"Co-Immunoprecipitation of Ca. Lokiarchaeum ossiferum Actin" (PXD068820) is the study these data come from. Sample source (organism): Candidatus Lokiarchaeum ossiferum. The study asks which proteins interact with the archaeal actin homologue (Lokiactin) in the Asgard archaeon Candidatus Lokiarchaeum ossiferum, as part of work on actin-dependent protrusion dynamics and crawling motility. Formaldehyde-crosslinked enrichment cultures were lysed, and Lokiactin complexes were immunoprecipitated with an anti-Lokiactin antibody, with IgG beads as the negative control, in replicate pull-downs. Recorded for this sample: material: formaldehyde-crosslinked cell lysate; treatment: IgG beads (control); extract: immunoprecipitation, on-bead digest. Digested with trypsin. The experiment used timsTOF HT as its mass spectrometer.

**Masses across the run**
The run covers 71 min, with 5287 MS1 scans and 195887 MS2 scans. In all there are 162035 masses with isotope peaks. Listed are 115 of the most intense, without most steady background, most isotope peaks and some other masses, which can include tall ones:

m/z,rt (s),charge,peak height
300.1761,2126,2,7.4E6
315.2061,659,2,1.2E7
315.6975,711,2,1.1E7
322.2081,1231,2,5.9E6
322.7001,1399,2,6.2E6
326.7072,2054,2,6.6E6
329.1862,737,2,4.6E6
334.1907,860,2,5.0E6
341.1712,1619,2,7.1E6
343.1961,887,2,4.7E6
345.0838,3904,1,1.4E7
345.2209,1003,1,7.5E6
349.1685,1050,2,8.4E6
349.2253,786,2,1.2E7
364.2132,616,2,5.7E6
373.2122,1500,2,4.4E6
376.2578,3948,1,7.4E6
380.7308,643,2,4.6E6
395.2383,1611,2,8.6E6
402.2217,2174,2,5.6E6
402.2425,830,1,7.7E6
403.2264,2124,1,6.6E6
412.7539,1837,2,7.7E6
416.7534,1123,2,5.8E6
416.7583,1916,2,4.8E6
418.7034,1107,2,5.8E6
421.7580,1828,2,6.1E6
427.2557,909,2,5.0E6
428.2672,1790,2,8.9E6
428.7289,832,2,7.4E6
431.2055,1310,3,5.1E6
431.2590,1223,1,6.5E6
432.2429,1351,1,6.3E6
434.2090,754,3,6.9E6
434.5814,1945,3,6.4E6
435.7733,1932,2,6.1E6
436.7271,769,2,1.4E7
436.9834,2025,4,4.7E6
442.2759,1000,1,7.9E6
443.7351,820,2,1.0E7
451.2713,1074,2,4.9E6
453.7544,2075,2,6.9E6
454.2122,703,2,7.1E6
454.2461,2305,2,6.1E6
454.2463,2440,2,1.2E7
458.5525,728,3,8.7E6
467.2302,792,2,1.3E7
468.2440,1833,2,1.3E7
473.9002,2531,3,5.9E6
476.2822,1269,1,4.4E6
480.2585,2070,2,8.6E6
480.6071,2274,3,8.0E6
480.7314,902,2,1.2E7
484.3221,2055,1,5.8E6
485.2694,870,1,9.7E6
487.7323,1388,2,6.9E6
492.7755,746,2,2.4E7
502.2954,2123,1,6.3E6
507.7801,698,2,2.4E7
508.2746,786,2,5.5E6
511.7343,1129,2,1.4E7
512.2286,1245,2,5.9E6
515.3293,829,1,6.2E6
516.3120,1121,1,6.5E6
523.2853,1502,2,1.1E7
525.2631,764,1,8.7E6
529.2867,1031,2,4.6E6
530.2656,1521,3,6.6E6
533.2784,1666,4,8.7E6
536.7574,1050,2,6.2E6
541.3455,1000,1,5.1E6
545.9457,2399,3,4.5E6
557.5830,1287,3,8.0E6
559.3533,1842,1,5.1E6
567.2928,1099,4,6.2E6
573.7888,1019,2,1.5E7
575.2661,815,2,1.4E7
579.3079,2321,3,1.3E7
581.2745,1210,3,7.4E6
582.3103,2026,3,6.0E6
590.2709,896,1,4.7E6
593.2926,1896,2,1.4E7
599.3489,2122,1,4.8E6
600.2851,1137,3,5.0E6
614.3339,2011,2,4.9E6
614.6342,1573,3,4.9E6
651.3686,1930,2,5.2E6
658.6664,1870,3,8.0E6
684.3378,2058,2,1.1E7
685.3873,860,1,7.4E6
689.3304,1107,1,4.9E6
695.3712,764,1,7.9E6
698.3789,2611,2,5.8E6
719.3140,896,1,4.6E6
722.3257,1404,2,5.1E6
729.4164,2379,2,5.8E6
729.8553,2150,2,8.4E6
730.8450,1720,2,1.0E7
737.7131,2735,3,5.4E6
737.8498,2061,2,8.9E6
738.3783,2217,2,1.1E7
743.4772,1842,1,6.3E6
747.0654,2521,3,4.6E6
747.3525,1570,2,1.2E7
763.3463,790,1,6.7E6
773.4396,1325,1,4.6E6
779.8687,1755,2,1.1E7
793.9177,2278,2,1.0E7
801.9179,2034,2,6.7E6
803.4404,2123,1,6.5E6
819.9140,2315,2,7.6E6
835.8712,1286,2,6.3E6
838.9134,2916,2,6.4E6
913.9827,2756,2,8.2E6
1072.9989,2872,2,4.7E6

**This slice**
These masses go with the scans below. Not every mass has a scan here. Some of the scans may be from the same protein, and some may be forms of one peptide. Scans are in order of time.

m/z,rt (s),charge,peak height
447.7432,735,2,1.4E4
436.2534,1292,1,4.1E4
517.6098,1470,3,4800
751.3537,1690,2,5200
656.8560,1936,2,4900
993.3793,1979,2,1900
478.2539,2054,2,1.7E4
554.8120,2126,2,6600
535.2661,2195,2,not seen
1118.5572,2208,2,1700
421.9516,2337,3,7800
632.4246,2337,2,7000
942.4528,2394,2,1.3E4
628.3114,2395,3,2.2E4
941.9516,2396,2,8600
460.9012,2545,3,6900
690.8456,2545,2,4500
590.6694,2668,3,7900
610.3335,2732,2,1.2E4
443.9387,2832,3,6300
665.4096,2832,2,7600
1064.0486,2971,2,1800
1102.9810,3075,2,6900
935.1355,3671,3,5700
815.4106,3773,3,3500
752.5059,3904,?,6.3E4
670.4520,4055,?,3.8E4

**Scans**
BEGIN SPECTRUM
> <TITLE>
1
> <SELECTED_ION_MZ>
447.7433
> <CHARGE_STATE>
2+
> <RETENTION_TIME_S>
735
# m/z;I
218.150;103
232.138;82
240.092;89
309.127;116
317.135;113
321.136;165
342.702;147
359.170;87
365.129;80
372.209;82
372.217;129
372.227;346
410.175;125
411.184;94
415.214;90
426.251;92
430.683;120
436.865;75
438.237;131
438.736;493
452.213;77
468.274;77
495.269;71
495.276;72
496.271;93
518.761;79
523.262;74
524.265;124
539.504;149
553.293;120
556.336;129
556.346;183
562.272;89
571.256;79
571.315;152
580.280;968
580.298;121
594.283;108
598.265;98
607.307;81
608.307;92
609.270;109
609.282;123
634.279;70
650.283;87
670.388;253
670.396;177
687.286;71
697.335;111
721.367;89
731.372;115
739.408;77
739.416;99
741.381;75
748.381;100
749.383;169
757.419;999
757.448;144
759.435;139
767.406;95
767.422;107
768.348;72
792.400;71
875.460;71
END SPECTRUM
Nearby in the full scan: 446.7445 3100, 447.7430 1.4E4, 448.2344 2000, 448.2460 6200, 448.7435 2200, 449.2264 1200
Likeliest peptide: HSNALGPAK
Confidence: 0.99
Matched peaks: {"y2": 218.150, "y4": 372.227, "b4": 410.175, "p-18^2": 438.736, "a5": 495.269, "b5": 523.262, "y6": 556.346, "b6-18": 562.272, "b6": 580.280, "y7": 670.388, "y8-18": 739.408, "b8": 748.381, "y8": 757.419}

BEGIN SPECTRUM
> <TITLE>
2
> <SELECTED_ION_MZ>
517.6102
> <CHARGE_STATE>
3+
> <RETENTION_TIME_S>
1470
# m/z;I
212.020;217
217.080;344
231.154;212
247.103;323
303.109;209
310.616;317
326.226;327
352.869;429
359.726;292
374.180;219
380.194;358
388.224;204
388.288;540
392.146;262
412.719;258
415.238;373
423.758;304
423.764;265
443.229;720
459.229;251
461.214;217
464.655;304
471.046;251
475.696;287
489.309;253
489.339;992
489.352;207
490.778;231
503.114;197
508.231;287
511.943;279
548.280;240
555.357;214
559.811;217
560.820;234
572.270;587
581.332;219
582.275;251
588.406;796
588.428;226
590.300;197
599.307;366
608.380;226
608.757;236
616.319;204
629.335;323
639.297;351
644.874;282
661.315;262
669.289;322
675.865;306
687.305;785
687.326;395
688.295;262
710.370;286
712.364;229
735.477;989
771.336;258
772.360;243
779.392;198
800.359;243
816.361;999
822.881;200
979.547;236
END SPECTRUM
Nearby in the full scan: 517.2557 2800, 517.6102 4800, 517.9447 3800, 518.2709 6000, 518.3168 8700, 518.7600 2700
Likeliest peptide: RTNAEN[Deamidated]EFVTIKK
Confidence: 0.99
Matched peaks: {"y6-17^2": 359.726, "y3": 388.288, "internal N[Deamidated]EF": 392.146, "y7-18^2": 423.758, "b4": 443.229, "y4": 489.339, "p-17^3": 511.943, "b5": 572.270, "b10^2": 582.275, "y5": 588.406, "b6-18": 669.289, "b6": 687.305, "y6": 735.477, "b7": 816.361, "y8": 979.547}

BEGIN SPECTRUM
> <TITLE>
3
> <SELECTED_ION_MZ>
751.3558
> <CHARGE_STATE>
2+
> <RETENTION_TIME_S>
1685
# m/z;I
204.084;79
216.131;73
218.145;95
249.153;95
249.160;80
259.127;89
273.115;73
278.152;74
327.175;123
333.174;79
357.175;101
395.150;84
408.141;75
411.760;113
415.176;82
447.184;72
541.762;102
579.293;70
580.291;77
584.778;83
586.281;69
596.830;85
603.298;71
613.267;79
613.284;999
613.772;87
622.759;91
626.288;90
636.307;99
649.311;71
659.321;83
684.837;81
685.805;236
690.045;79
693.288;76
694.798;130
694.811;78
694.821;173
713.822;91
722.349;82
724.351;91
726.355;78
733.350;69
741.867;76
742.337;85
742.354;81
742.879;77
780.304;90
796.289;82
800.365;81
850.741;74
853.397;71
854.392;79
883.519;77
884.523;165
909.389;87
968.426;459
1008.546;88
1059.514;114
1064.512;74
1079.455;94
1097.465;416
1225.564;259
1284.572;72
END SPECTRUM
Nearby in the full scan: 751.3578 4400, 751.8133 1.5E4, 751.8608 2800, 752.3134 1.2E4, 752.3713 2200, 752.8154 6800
Likeliest peptide: LYKEDEYDLDAK
Confidence: 0.99
Matched peaks: {"a2": 249.160, "y3": 333.174, "internal DEY": 408.141, "y10^2": 613.284, "b5": 649.311, "y11-18^2": 685.805, "y11^2": 694.811, "y6": 724.351, "p-18^2": 742.354, "y7": 853.397, "y8": 968.426, "y9-18": 1079.455, "y9": 1097.465, "y10": 1225.564, "b10": 1284.572}

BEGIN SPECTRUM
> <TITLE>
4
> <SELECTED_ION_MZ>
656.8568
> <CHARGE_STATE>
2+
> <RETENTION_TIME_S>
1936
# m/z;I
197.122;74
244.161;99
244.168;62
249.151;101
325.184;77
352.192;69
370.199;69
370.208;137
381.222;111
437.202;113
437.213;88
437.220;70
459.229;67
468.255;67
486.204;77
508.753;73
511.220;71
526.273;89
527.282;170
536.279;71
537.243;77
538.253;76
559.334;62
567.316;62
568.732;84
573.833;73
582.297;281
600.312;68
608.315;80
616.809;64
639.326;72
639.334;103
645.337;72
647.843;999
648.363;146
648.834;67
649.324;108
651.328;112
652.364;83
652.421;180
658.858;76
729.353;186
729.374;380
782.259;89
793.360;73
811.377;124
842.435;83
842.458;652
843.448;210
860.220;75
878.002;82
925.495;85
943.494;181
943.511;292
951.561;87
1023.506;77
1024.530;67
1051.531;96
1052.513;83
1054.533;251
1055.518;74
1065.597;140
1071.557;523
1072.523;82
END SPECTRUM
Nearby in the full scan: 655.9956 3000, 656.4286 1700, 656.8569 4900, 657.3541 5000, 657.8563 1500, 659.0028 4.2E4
Likeliest peptide: QLQTLFNSHPK
Confidence: 0.99
Matched peaks: {"y2": 244.168, "b3-18": 352.192, "b3": 370.208, "y3": 381.222, "y4": 468.255, "b9-18^2": 526.273, "y9-18^2": 527.282, "y9^2": 536.279, "b5-17": 567.316, "y5": 582.297, "p-18^2": 647.843, "y6": 729.374, "y7": 842.458, "y8-18": 925.495, "y8": 943.494, "b9-18": 1051.531, "b9-17": 1052.513, "y9-17": 1054.533, "y9": 1071.557}

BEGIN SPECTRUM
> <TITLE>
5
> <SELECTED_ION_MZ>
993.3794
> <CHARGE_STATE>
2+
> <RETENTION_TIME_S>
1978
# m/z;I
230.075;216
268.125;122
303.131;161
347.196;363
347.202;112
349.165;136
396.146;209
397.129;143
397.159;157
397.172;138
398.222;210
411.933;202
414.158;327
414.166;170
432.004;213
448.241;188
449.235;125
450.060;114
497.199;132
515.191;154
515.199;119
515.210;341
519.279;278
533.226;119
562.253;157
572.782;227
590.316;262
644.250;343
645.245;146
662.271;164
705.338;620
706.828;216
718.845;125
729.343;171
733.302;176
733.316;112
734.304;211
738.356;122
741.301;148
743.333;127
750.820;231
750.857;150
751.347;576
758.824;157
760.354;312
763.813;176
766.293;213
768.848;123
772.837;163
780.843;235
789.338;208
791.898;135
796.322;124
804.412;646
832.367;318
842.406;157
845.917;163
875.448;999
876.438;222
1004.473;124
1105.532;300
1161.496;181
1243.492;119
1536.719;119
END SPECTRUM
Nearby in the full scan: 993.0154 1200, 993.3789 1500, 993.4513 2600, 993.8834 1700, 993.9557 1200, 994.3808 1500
Likeliest peptide: no confident match

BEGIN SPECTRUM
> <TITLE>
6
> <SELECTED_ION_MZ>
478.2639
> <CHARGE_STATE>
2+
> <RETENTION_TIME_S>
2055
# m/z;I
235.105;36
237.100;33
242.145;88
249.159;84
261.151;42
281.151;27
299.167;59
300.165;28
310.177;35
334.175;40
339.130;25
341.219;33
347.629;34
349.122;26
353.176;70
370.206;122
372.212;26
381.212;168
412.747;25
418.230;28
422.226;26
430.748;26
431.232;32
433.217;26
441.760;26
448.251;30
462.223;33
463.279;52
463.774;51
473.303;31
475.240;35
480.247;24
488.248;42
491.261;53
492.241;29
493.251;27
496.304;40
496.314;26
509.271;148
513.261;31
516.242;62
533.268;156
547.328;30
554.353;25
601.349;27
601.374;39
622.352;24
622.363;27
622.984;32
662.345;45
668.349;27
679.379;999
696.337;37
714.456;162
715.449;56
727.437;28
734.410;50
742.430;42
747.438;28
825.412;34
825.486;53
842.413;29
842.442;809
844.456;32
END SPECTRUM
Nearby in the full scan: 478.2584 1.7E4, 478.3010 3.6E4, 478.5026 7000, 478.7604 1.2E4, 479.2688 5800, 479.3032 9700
Likeliest peptide: IYGLQAYK
Confidence: 0.99
Matched peaks: {"internal AY": 235.105, "a2": 249.159, "y2": 310.177, "b3": 334.175, "internal GLQA": 370.206, "y3": 381.212, "y4-18": 491.261, "y4-17": 492.241, "y4": 509.271, "y5": 622.352, "y6-17": 662.345, "y6": 679.379, "y7-17": 825.412, "y7": 842.442}

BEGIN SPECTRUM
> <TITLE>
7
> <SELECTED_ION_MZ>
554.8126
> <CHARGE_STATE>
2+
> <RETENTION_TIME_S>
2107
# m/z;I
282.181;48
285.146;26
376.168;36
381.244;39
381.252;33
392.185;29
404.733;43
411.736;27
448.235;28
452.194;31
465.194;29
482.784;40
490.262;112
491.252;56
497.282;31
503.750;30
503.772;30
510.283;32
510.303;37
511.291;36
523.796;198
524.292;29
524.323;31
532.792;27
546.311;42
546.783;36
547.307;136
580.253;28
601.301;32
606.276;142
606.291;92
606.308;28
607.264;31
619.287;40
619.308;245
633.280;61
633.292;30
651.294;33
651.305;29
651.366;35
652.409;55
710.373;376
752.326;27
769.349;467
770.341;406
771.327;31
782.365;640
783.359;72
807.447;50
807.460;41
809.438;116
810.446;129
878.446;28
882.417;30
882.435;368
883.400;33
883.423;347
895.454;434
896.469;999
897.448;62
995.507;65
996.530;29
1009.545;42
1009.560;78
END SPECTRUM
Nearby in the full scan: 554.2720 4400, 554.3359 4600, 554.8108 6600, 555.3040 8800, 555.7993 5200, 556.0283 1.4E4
Likeliest peptide: VLSVYTEAVK
Confidence: 0.85
Matched peaks: {"b3-18": 282.181, "b4-18": 381.252, "internal YTEA": 465.194, "y5": 547.307, "y6": 710.373, "y7": 809.438, "y8": 896.469, "y9": 1009.560}

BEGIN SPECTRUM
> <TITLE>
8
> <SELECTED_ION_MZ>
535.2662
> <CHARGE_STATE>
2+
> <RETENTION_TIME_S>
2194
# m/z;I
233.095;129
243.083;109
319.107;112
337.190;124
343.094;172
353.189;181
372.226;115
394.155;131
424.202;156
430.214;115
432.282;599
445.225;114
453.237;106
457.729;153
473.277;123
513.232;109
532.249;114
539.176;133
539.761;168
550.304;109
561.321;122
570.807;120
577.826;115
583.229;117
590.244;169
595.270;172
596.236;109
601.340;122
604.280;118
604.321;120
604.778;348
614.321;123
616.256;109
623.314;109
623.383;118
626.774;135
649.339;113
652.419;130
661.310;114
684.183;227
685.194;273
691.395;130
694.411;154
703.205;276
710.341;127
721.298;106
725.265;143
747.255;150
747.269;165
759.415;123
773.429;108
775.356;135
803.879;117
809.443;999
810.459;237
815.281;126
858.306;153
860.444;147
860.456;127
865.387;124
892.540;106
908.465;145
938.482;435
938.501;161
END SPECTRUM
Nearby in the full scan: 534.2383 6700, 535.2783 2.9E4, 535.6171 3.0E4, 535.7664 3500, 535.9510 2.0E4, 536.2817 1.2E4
Likeliest peptide: MEDYVTALK
Confidence: 0.99
Matched peaks: {"a2": 233.095, "b2-18": 243.083, "y4": 432.282, "b4": 539.176, "y6": 694.411, "y7": 809.443, "y8": 938.482}

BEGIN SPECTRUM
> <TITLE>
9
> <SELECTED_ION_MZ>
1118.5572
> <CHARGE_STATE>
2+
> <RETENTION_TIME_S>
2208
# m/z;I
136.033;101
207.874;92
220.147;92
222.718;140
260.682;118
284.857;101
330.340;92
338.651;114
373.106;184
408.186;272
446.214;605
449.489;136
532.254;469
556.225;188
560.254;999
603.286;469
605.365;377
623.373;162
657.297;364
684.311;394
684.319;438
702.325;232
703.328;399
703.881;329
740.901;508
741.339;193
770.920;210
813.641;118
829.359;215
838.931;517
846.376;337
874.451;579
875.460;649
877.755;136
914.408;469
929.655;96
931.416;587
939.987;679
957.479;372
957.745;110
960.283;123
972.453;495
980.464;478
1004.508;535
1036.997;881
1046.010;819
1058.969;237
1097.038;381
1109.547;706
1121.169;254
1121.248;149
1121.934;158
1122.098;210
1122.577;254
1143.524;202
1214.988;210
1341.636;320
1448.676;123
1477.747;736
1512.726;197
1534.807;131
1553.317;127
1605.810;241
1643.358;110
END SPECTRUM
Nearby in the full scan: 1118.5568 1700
Likeliest peptide: TQAGMAAAGSHTGSLASNYTVLK
Confidence: 0.90
Matched peaks: {"a6": 532.254, "b6": 560.254, "y5-18": 605.365, "y5": 623.373, "b8-18": 684.311, "b8": 702.325, "b9-18": 741.339, "b10-17": 829.359, "y17^2": 838.931, "b10": 846.376, "y18^2": 874.451, "y19^2": 939.987, "b21-17^2": 980.464, "b22-17^2": 1036.997, "p-18^2": 1109.547, "b15": 1341.636, "y14": 1477.747, "y15": 1534.807, "y16": 1605.810}

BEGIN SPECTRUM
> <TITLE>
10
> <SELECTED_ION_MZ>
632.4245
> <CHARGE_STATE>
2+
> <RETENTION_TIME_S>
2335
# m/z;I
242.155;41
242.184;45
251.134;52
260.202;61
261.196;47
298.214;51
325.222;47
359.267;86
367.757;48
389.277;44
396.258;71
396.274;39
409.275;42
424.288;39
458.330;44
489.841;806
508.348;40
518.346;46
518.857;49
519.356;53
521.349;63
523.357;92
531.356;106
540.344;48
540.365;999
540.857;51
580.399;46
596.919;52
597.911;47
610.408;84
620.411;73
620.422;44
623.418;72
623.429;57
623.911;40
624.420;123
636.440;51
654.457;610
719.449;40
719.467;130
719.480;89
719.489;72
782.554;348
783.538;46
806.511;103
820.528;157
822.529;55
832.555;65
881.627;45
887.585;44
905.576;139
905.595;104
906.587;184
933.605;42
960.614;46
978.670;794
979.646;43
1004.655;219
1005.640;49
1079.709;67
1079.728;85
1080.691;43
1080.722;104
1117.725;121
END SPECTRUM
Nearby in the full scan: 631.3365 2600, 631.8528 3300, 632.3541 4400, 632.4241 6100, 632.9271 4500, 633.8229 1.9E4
Likeliest peptide: AITPVKPVVVLK
Confidence: 0.99
Matched peaks: {"y2": 260.202, "internal VVV": 298.214, "internal PVK": 325.222, "y3": 359.267, "y4": 458.330, "y9^2": 489.841, "internal PVVVL": 508.348, "internal PVKPV": 521.349, "y10-18^2": 531.356, "y10^2": 540.365, "internal PVKPVV": 620.411, "p-18^2": 623.418, "p-17^2": 623.911, "y6": 654.457, "y7": 782.554, "b8": 806.511, "y8": 881.627, "b9-18": 887.585, "b9": 905.576, "y9": 978.670, "b10": 1004.655, "y10": 1079.728, "y10+i": 1080.722, "b11": 1117.725}

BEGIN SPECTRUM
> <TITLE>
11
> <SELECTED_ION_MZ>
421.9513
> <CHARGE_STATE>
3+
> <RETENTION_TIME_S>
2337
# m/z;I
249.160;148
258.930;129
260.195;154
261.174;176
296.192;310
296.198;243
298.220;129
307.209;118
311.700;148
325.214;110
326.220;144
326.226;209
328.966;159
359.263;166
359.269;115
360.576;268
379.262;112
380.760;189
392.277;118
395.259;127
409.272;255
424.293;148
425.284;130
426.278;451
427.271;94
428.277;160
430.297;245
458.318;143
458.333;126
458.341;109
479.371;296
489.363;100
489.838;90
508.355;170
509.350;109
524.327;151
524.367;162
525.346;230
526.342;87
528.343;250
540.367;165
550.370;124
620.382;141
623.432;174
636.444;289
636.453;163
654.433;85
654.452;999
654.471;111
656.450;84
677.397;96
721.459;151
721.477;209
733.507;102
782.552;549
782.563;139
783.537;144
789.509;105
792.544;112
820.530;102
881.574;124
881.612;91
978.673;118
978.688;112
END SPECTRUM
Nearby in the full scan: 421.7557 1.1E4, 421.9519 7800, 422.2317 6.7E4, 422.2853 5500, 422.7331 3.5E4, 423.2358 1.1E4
The same neutral mass as scan 10, in a different charge state and at about the same time. Recurring here: that scan's y3, y4, y6, y7, y8, y9, y9^2 and y10^2.
Likeliest peptide: AITPVKPVVVLK
Confidence: 0.99
Matched peaks: {"y2": 260.195, "internal PVV": 296.198, "y3": 359.263, "y10^3": 360.576, "internal VKPV": 424.293, "y4": 458.333, "y9^2": 489.838, "y10^2": 540.367, "b11-18^2": 550.370, "y6": 654.452, "y7": 782.552, "y8": 881.612, "y9": 978.673}

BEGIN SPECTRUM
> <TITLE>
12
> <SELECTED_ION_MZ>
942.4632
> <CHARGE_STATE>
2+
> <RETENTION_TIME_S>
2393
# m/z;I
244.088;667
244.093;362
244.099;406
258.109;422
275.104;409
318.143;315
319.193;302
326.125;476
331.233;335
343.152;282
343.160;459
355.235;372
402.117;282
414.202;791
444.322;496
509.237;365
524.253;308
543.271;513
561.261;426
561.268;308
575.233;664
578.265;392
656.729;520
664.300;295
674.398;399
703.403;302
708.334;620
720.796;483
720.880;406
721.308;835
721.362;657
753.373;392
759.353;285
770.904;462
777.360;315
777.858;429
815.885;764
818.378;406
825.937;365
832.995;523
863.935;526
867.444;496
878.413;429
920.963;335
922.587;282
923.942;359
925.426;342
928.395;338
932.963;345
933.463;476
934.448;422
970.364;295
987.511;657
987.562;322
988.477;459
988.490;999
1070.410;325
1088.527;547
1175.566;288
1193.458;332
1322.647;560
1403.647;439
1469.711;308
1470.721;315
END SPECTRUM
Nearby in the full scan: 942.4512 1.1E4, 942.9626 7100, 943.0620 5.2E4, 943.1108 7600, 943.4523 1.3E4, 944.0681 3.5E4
Likeliest peptide: ENVAFFSTPHEAAYATK selected as M+1
Confidence: 0.95
Matched peaks: {"b2": 244.093, "y3": 319.193, "b3": 343.160, "b4": 414.202, "b5": 561.268, "b6": 708.334, "y7": 753.373, "b7-18": 777.360, "b15^2": 818.378, "b8-18": 878.413, "p-18^2": 932.963, "p-18^2+i": 933.463, "y10": 1088.527, "y11": 1175.566, "y12": 1322.647, "y13": 1469.711, "y13+i": 1470.721}

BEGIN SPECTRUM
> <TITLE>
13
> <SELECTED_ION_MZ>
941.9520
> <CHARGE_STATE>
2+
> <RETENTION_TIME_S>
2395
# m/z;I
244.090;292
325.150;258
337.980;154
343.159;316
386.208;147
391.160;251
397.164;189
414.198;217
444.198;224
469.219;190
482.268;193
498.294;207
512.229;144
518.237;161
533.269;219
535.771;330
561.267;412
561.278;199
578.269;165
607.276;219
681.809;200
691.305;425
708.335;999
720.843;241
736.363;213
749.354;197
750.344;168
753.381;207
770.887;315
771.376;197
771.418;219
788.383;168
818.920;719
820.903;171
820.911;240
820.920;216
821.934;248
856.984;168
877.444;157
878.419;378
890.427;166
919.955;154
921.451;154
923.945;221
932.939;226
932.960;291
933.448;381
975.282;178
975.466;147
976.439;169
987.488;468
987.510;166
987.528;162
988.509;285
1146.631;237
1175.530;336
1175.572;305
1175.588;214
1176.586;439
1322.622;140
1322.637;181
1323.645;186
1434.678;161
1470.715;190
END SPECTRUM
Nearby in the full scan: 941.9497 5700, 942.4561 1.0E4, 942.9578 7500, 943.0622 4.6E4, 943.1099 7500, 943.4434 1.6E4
Likeliest peptide: ENVAFFSTPHEAAYATK
Confidence: 0.99
Matched peaks: {"b2": 244.090, "b3-18": 325.150, "b3": 343.159, "b4-17": 397.164, "b4": 414.198, "y4": 482.268, "a5": 533.269, "y10-18^2": 535.771, "b5": 561.267, "b6-17": 691.305, "b6": 708.335, "y7-17": 736.363, "y7": 753.381, "y14^2": 770.887, "y16^2": 877.444, "b8-18": 878.419, "y8": 890.427, "p-18^2": 932.939, "p-17^2": 933.448, "b9-18": 975.466, "b9-17": 976.439, "y9": 987.488, "y11": 1175.572, "y12": 1322.637, "y12+i": 1323.645}

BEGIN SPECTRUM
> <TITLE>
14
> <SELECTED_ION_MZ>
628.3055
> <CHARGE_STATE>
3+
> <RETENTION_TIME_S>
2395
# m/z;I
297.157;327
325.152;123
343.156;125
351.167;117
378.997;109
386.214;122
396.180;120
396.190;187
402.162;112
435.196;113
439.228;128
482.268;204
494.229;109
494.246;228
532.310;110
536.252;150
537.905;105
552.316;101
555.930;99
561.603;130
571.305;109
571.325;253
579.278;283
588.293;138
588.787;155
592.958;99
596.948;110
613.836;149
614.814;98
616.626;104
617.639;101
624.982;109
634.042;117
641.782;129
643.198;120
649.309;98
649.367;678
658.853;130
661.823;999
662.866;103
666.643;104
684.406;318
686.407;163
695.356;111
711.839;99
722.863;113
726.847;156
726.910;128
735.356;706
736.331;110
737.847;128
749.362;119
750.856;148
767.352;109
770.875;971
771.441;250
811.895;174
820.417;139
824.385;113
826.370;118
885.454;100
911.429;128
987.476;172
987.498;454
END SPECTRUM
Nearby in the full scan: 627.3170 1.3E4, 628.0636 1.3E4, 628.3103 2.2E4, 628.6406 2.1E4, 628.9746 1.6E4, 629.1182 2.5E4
The same neutral mass as scan 13, in a different charge state and at about the same time. Recurring here: scan 13's b3, y4, y9 and y14^2.
Likeliest peptide: ENVAFFSTPHEAAYATK
Confidence: 0.90
Matched peaks: {"b3-18": 325.152, "b3": 343.156, "b4-18": 396.190, "internal PHEA": 435.196, "y4": 482.268, "y9^2": 494.246, "y10-17^2": 536.252, "y11-18^2": 579.278, "y11^2": 588.293, "y12^2": 661.823, "y13-17^2": 726.847, "y13^2": 735.356, "y14^2": 770.875, "y15-17^2": 811.895, "y15^2": 820.417, "y9": 987.498}

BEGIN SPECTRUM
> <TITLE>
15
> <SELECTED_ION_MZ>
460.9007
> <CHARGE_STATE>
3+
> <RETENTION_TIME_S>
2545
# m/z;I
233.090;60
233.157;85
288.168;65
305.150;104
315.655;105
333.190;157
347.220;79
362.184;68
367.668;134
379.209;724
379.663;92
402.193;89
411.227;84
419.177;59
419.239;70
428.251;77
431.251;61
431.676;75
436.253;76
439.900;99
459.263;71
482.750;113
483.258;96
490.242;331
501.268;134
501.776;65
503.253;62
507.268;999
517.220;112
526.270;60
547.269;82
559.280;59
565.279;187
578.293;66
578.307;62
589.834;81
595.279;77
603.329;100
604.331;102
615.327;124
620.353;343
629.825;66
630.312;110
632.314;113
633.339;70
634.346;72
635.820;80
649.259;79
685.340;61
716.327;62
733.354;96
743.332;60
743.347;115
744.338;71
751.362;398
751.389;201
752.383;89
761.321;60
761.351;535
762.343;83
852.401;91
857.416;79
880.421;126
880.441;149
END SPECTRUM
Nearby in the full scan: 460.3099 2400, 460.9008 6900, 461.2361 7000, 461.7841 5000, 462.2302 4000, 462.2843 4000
Likeliest peptide: DSGKLEMLQGFR
Confidence: 0.99
Matched peaks: {"b6^2": 315.655, "y3-17": 362.184, "y3": 379.209, "internal GKLE": 428.251, "b5-18": 483.258, "y4-17": 490.242, "b5": 501.268, "y4": 507.268, "b11-17^2": 595.279, "y5-17": 603.329, "y5": 620.353, "b6": 630.312, "y11^2": 633.339, "a7": 733.354, "y6": 751.389, "b7": 761.351, "b8-17": 857.416, "y7": 880.441}

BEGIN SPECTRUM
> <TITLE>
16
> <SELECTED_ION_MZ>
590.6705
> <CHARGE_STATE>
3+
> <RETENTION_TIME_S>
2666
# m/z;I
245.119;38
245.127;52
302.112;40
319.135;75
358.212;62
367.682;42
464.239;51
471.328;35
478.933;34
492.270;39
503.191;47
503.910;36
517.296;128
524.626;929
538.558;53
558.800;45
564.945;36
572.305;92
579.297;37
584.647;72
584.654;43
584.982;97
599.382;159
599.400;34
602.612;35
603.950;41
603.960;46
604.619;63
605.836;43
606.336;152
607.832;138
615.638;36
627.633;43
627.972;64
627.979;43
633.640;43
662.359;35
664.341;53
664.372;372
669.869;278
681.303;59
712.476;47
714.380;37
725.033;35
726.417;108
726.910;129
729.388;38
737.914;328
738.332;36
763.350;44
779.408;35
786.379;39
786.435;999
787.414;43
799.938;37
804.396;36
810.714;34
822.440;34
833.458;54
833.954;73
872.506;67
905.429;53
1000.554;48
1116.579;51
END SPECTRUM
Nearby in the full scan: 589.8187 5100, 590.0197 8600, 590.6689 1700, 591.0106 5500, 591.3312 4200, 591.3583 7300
Likeliest peptide: VVPFIVDQC[Carbamidomethyl]IQKPVK
Confidence: 0.99
Matched peaks: {"internal PFI": 358.212, "y4": 471.328, "y8-17^2": 492.270, "internal VDQC[Carbamidomethyl]": 503.191, "y13^3": 524.626, "internal PFIVD": 572.305, "y5": 599.382, "y10^2": 607.832, "y11^2": 664.372, "y6": 712.476, "b12^2": 714.380, "y12-17^2": 729.388, "y12^2": 737.914, "y13^2": 786.435, "y7": 872.506, "y8": 1000.554}

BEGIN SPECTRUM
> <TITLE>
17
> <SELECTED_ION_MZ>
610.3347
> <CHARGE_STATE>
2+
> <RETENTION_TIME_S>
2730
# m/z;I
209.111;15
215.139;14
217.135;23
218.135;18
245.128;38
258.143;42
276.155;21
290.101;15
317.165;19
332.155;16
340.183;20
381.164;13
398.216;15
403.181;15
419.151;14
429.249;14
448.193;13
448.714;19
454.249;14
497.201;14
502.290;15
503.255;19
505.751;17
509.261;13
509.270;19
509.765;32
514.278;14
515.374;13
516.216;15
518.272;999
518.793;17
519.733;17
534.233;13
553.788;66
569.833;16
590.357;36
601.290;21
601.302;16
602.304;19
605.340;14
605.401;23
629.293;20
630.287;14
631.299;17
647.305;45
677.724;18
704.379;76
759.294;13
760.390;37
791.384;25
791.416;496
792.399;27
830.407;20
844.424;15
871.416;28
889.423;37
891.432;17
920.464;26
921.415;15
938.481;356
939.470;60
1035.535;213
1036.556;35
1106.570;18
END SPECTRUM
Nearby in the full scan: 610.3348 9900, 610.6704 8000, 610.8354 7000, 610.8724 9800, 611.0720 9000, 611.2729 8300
Likeliest peptide: LAPFSDSLIEK
Confidence: 0.99
Matched peaks: {"internal PF-28": 217.135, "internal PF": 245.128, "y2-18": 258.143, "y2": 276.155, "internal SDSL": 403.181, "b4": 429.249, "y9-18^2": 509.270, "y9^2": 518.272, "y10^2": 553.788, "b6": 631.299, "internal PFSDSL": 647.305, "y6": 704.379, "y7": 791.416, "y8-18": 920.464, "y8": 938.481, "y9": 1035.535, "y10": 1106.570}

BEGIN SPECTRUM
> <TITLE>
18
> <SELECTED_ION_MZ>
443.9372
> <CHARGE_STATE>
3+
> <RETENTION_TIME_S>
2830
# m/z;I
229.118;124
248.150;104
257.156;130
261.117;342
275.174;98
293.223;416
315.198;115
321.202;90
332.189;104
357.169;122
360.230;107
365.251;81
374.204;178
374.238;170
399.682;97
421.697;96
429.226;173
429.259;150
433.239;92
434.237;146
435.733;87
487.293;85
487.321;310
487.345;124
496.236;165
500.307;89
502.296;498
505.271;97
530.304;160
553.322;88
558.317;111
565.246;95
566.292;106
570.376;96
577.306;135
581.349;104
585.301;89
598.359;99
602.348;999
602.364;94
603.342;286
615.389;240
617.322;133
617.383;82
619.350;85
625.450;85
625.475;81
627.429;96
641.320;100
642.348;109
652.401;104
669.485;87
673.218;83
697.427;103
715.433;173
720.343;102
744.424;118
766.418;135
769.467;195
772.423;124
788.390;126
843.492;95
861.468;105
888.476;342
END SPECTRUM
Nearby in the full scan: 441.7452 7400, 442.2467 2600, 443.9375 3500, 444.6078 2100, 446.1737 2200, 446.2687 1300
Likeliest peptide: LKPYLIDLVQK
Confidence: 0.90
Matched peaks: {"y2": 275.174, "internal PYL": 374.204, "y3": 374.238, "y8-18^2": 487.293, "y4": 487.321, "b4": 502.296, "b5-17": 598.359, "y5": 602.348, "b5": 615.389, "y6-18": 697.427, "y6": 715.433, "b7": 843.492}

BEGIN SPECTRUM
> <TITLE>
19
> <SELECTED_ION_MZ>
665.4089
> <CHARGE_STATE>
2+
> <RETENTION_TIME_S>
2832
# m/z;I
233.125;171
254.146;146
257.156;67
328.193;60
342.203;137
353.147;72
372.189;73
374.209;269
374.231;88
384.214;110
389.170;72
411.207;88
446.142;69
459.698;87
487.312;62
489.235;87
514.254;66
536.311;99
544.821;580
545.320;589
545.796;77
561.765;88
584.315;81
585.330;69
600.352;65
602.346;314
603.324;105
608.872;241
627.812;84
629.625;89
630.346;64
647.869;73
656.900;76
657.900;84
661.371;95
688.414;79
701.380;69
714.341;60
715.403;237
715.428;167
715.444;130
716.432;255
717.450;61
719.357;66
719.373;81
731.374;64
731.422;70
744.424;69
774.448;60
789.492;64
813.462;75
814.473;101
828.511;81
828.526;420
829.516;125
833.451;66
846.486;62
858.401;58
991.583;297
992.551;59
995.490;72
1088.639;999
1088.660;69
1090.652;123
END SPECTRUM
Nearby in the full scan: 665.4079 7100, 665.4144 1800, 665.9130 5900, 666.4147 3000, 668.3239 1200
Likeliest peptide: LKPYLIDLVQK
Confidence: 0.99
Matched peaks: {"internal LID": 342.203, "internal PYL": 374.209, "y9-17^2": 536.311, "y9^2": 544.821, "y9^2+i": 545.320, "y5-17": 585.330, "y10-17^2": 600.352, "y5": 602.346, "y10^2": 608.872, "p-17^2": 656.900, "internal PYLIDL": 715.403, "y6": 715.428, "y7": 828.526, "y8": 991.583, "y9": 1088.639}

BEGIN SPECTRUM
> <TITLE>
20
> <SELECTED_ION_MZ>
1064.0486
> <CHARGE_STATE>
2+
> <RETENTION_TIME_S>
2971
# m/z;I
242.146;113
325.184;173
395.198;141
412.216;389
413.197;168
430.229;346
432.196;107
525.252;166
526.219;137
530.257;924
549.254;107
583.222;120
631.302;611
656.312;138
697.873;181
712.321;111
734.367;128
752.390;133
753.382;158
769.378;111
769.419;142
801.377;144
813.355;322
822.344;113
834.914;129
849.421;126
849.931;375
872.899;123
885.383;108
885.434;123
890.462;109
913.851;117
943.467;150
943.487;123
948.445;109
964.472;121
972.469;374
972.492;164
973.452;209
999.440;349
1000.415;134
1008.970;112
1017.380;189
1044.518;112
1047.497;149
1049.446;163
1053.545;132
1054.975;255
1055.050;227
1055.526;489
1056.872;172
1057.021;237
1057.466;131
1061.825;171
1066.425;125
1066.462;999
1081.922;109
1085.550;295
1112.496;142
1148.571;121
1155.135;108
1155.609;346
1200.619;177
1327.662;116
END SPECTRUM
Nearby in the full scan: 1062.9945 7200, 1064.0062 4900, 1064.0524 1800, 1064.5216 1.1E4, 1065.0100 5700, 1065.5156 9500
Likeliest peptide: QITSPEIC[Carbamidomethyl]IINGGITPEER
Confidence: 0.90
Matched peaks: {"b2": 242.146, "b3-18": 325.184, "b4-18": 412.216, "b4-17": 413.197, "b4": 430.229, "y4": 530.257, "y5": 631.302, "b6": 656.312, "b7-17": 752.390, "b7": 769.419, "y15^2": 849.421, "y17^2": 943.467, "y9": 972.469, "p-18^2": 1055.050, "p-17^2": 1055.526, "y10": 1085.550, "b10": 1155.609}

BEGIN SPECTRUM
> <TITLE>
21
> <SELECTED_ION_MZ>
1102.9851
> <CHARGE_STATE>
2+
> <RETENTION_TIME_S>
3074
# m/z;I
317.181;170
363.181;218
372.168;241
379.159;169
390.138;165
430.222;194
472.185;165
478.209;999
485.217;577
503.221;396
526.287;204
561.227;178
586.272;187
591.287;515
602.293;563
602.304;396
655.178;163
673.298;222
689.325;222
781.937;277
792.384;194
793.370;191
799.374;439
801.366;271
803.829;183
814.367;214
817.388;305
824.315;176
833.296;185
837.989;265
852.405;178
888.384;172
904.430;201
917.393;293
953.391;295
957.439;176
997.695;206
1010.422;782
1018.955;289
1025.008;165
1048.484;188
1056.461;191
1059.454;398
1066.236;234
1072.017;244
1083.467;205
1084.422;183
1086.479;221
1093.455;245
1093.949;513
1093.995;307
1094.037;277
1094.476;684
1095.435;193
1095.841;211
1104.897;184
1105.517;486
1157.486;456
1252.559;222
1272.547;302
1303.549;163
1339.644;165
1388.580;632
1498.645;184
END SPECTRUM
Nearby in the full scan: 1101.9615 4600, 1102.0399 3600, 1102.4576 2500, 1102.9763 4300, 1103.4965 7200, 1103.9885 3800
Likeliest peptide: GNISMVSQSGSFGC[Carbamidomethyl]AMIDGMR
Confidence: 0.99
Matched peaks: {"y3": 363.181, "internal SGSF": 379.159, "y4": 478.209, "b5-18": 485.217, "b5": 503.221, "y5": 591.287, "b6": 602.293, "b7": 689.325, "y7": 793.370, "b8-18": 799.374, "b8": 817.388, "b9": 904.430, "y17^2": 917.393, "y8": 953.391, "y9": 1010.422, "b11": 1048.484, "p-18^2": 1093.995, "p-17^2": 1094.476, "y10": 1157.486, "b13": 1252.559, "y13": 1388.580, "y14-18": 1498.645}

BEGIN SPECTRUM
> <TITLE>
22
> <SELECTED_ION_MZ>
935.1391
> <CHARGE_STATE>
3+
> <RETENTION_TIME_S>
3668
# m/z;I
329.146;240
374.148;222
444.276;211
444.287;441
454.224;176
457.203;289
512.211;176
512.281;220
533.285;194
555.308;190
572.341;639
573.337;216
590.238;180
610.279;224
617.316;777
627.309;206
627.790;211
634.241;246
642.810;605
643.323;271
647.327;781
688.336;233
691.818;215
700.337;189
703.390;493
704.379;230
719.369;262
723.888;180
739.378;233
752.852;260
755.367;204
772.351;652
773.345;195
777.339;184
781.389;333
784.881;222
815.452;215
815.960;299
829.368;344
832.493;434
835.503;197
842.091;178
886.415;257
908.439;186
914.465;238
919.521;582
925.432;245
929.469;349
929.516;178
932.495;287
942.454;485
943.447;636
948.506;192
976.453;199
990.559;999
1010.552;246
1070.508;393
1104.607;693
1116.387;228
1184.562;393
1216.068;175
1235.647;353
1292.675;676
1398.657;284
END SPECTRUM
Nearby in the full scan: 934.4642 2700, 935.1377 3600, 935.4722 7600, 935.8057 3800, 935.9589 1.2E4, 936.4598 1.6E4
Likeliest peptide: MIGPNC[Carbamidomethyl]VGIQNVDIGMNASFIQSPIK
Confidence: 0.99
Matched peaks: {"internal NVD": 329.146, "internal NC[Carbamidomethyl]V": 374.148, "y4": 444.287, "internal QNVD": 457.203, "y5-17": 555.308, "y5": 572.341, "y13^2": 703.390, "b7": 772.351, "y7-17": 815.452, "b8": 829.368, "y7": 832.493, "a9": 914.465, "y8": 919.521, "b9-17": 925.432, "p-17^3": 929.469, "b9": 942.454, "y9": 990.559, "b10": 1070.508, "y10": 1104.607, "b11": 1184.562, "y11": 1235.647, "y12": 1292.675, "b13": 1398.657}

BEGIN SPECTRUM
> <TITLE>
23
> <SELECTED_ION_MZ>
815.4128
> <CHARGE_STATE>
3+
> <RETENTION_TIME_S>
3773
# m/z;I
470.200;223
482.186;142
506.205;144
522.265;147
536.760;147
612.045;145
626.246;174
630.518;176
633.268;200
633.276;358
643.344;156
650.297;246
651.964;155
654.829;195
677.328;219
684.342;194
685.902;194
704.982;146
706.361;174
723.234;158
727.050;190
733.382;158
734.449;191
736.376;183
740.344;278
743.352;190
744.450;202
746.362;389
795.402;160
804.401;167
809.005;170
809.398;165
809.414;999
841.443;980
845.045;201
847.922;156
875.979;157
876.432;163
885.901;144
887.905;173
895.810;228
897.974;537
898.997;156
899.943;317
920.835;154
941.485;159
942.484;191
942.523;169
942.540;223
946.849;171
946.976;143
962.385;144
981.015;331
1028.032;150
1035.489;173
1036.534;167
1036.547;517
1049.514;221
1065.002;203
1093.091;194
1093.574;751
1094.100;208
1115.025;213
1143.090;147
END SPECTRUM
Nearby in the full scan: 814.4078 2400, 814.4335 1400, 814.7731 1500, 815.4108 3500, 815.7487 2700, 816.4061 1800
Likeliest peptide: QMLNYLPISSHSMPLPVFVDR
Confidence: 0.90
Matched peaks: {"b4-17": 470.200, "internal PISSH": 522.265, "b5-17": 633.268, "b5": 650.297, "b12-18^2": 677.328, "y12-17^2": 684.342, "y13^2": 736.376, "b13-17^2": 743.352, "b6-17": 746.362, "p-18^3": 809.414, "y15^2": 841.443, "b15-18^2": 847.922, "y16^2": 897.974, "y8": 942.540, "y18-17^2": 1028.032, "y18^2": 1036.534, "y19^2": 1093.091}

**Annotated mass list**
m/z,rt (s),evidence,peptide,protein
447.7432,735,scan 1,HSNALGPAK,Glutamate dehydrogenase (A0ABY6HX83)
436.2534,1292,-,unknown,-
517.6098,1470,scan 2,RTNAEN[Deamidated]EFVTIKK,"KRT1 of Homo sapiens (or a close relative), a contaminant"
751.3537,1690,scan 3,LYKEDEYDLDAK,Hydrogenase maturation protease (A0ABY6HP97)
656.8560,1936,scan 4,QLQTLFNSHPK,Hydrogenase maturation protease (A0ABY6HP97)
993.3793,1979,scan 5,unknown,-
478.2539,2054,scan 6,IYGLQAYK,Acetate--CoA ligase [ADP-forming] II subunit alpha (A0ABY6HYW5)
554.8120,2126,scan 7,VLSVYTEAVK,Acetate--CoA ligase [ADP-forming] II subunit alpha (A0ABY6HYW5)
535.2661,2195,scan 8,MEDYVTALK,Acetate--CoA ligase [ADP-forming] II subunit alpha (A0ABY6HYW5)
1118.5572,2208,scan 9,TQAGMAAAGSHTGSLASNYTVLK,Acetate--CoA ligase [ADP-forming] II subunit alpha (A0ABY6HYW5)
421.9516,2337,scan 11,AITPVKPVVVLK,Acetate--CoA ligase [ADP-forming] II subunit alpha (A0ABY6HYW5)
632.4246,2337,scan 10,AITPVKPVVVLK,Acetate--CoA ligase [ADP-forming] II subunit alpha (A0ABY6HYW5)
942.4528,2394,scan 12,ENVAFFSTPHEAAYATK selected as M+1,Acetate--CoA ligase [ADP-forming] II subunit alpha (A0ABY6HYW5)
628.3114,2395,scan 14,ENVAFFSTPHEAAYATK,Acetate--CoA ligase [ADP-forming] II subunit alpha (A0ABY6HYW5)
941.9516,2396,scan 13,ENVAFFSTPHEAAYATK,Acetate--CoA ligase [ADP-forming] II subunit alpha (A0ABY6HYW5)
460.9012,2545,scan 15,DSGKLEMLQGFR,Glutamate dehydrogenase (A0ABY6HX83)
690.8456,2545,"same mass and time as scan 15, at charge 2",DSGKLEMLQGFR,Glutamate dehydrogenase (A0ABY6HX83)
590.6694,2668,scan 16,VVPFIVDQC[Carbamidomethyl]IQKPVK,Acetate--CoA ligase [ADP-forming] II subunit alpha (A0ABY6HYW5)
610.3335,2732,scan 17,LAPFSDSLIEK,Acetate--CoA ligase [ADP-forming] II subunit alpha (A0ABY6HYW5)
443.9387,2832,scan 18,LKPYLIDLVQK,Acetate--CoA ligase [ADP-forming] II subunit alpha (A0ABY6HYW5)
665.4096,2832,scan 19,LKPYLIDLVQK,Acetate--CoA ligase [ADP-forming] II subunit alpha (A0ABY6HYW5)
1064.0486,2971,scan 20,QITSPEIC[Carbamidomethyl]IINGGITPEER,Hydrogenase maturation protease (A0ABY6HP97)
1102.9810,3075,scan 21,GNISMVSQSGSFGC[Carbamidomethyl]AMIDGMR,Acetate--CoA ligase [ADP-forming] II subunit alpha (A0ABY6HYW5)
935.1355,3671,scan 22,MIGPNC[Carbamidomethyl]VGIQNVDIGMNASFIQSPIK,Acetate--CoA ligase [ADP-forming] II subunit alpha (A0ABY6HYW5)
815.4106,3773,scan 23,QMLNYLPISSHSMPLPVFVDR,Hydrogenase maturation protease (A0ABY6HP97)
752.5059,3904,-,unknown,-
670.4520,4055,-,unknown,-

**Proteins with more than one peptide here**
- Scans 1 and 15: 2 peptides of Glutamate dehydrogenase (NEF87_004430, A0ABY6HX83). These scans cover residues 45-56 and 59-67 of its 413 residues.
- Scans 3, 4, 20 and 23: 4 peptides of Hydrogenase maturation protease (NEF87_001630, A0ABY6HP97). These scans cover residues 13-23, 50-68, 102-122 and 150-161 of its 199 residues.
- Scans 6, 7, 8, 9, 10, 11, 12, 13, 14, 16, 17, 18, 19, 21 and 22: 11 peptides of Acetate--CoA ligase [ADP-forming] II subunit alpha (NEF87_005013, A0ABY6HYW5). These scans cover residues 51-58, 78-92, 126-172, 207-216, 227-238, 242-264, 278-286, 323-344 and 429-445 of its 456 residues.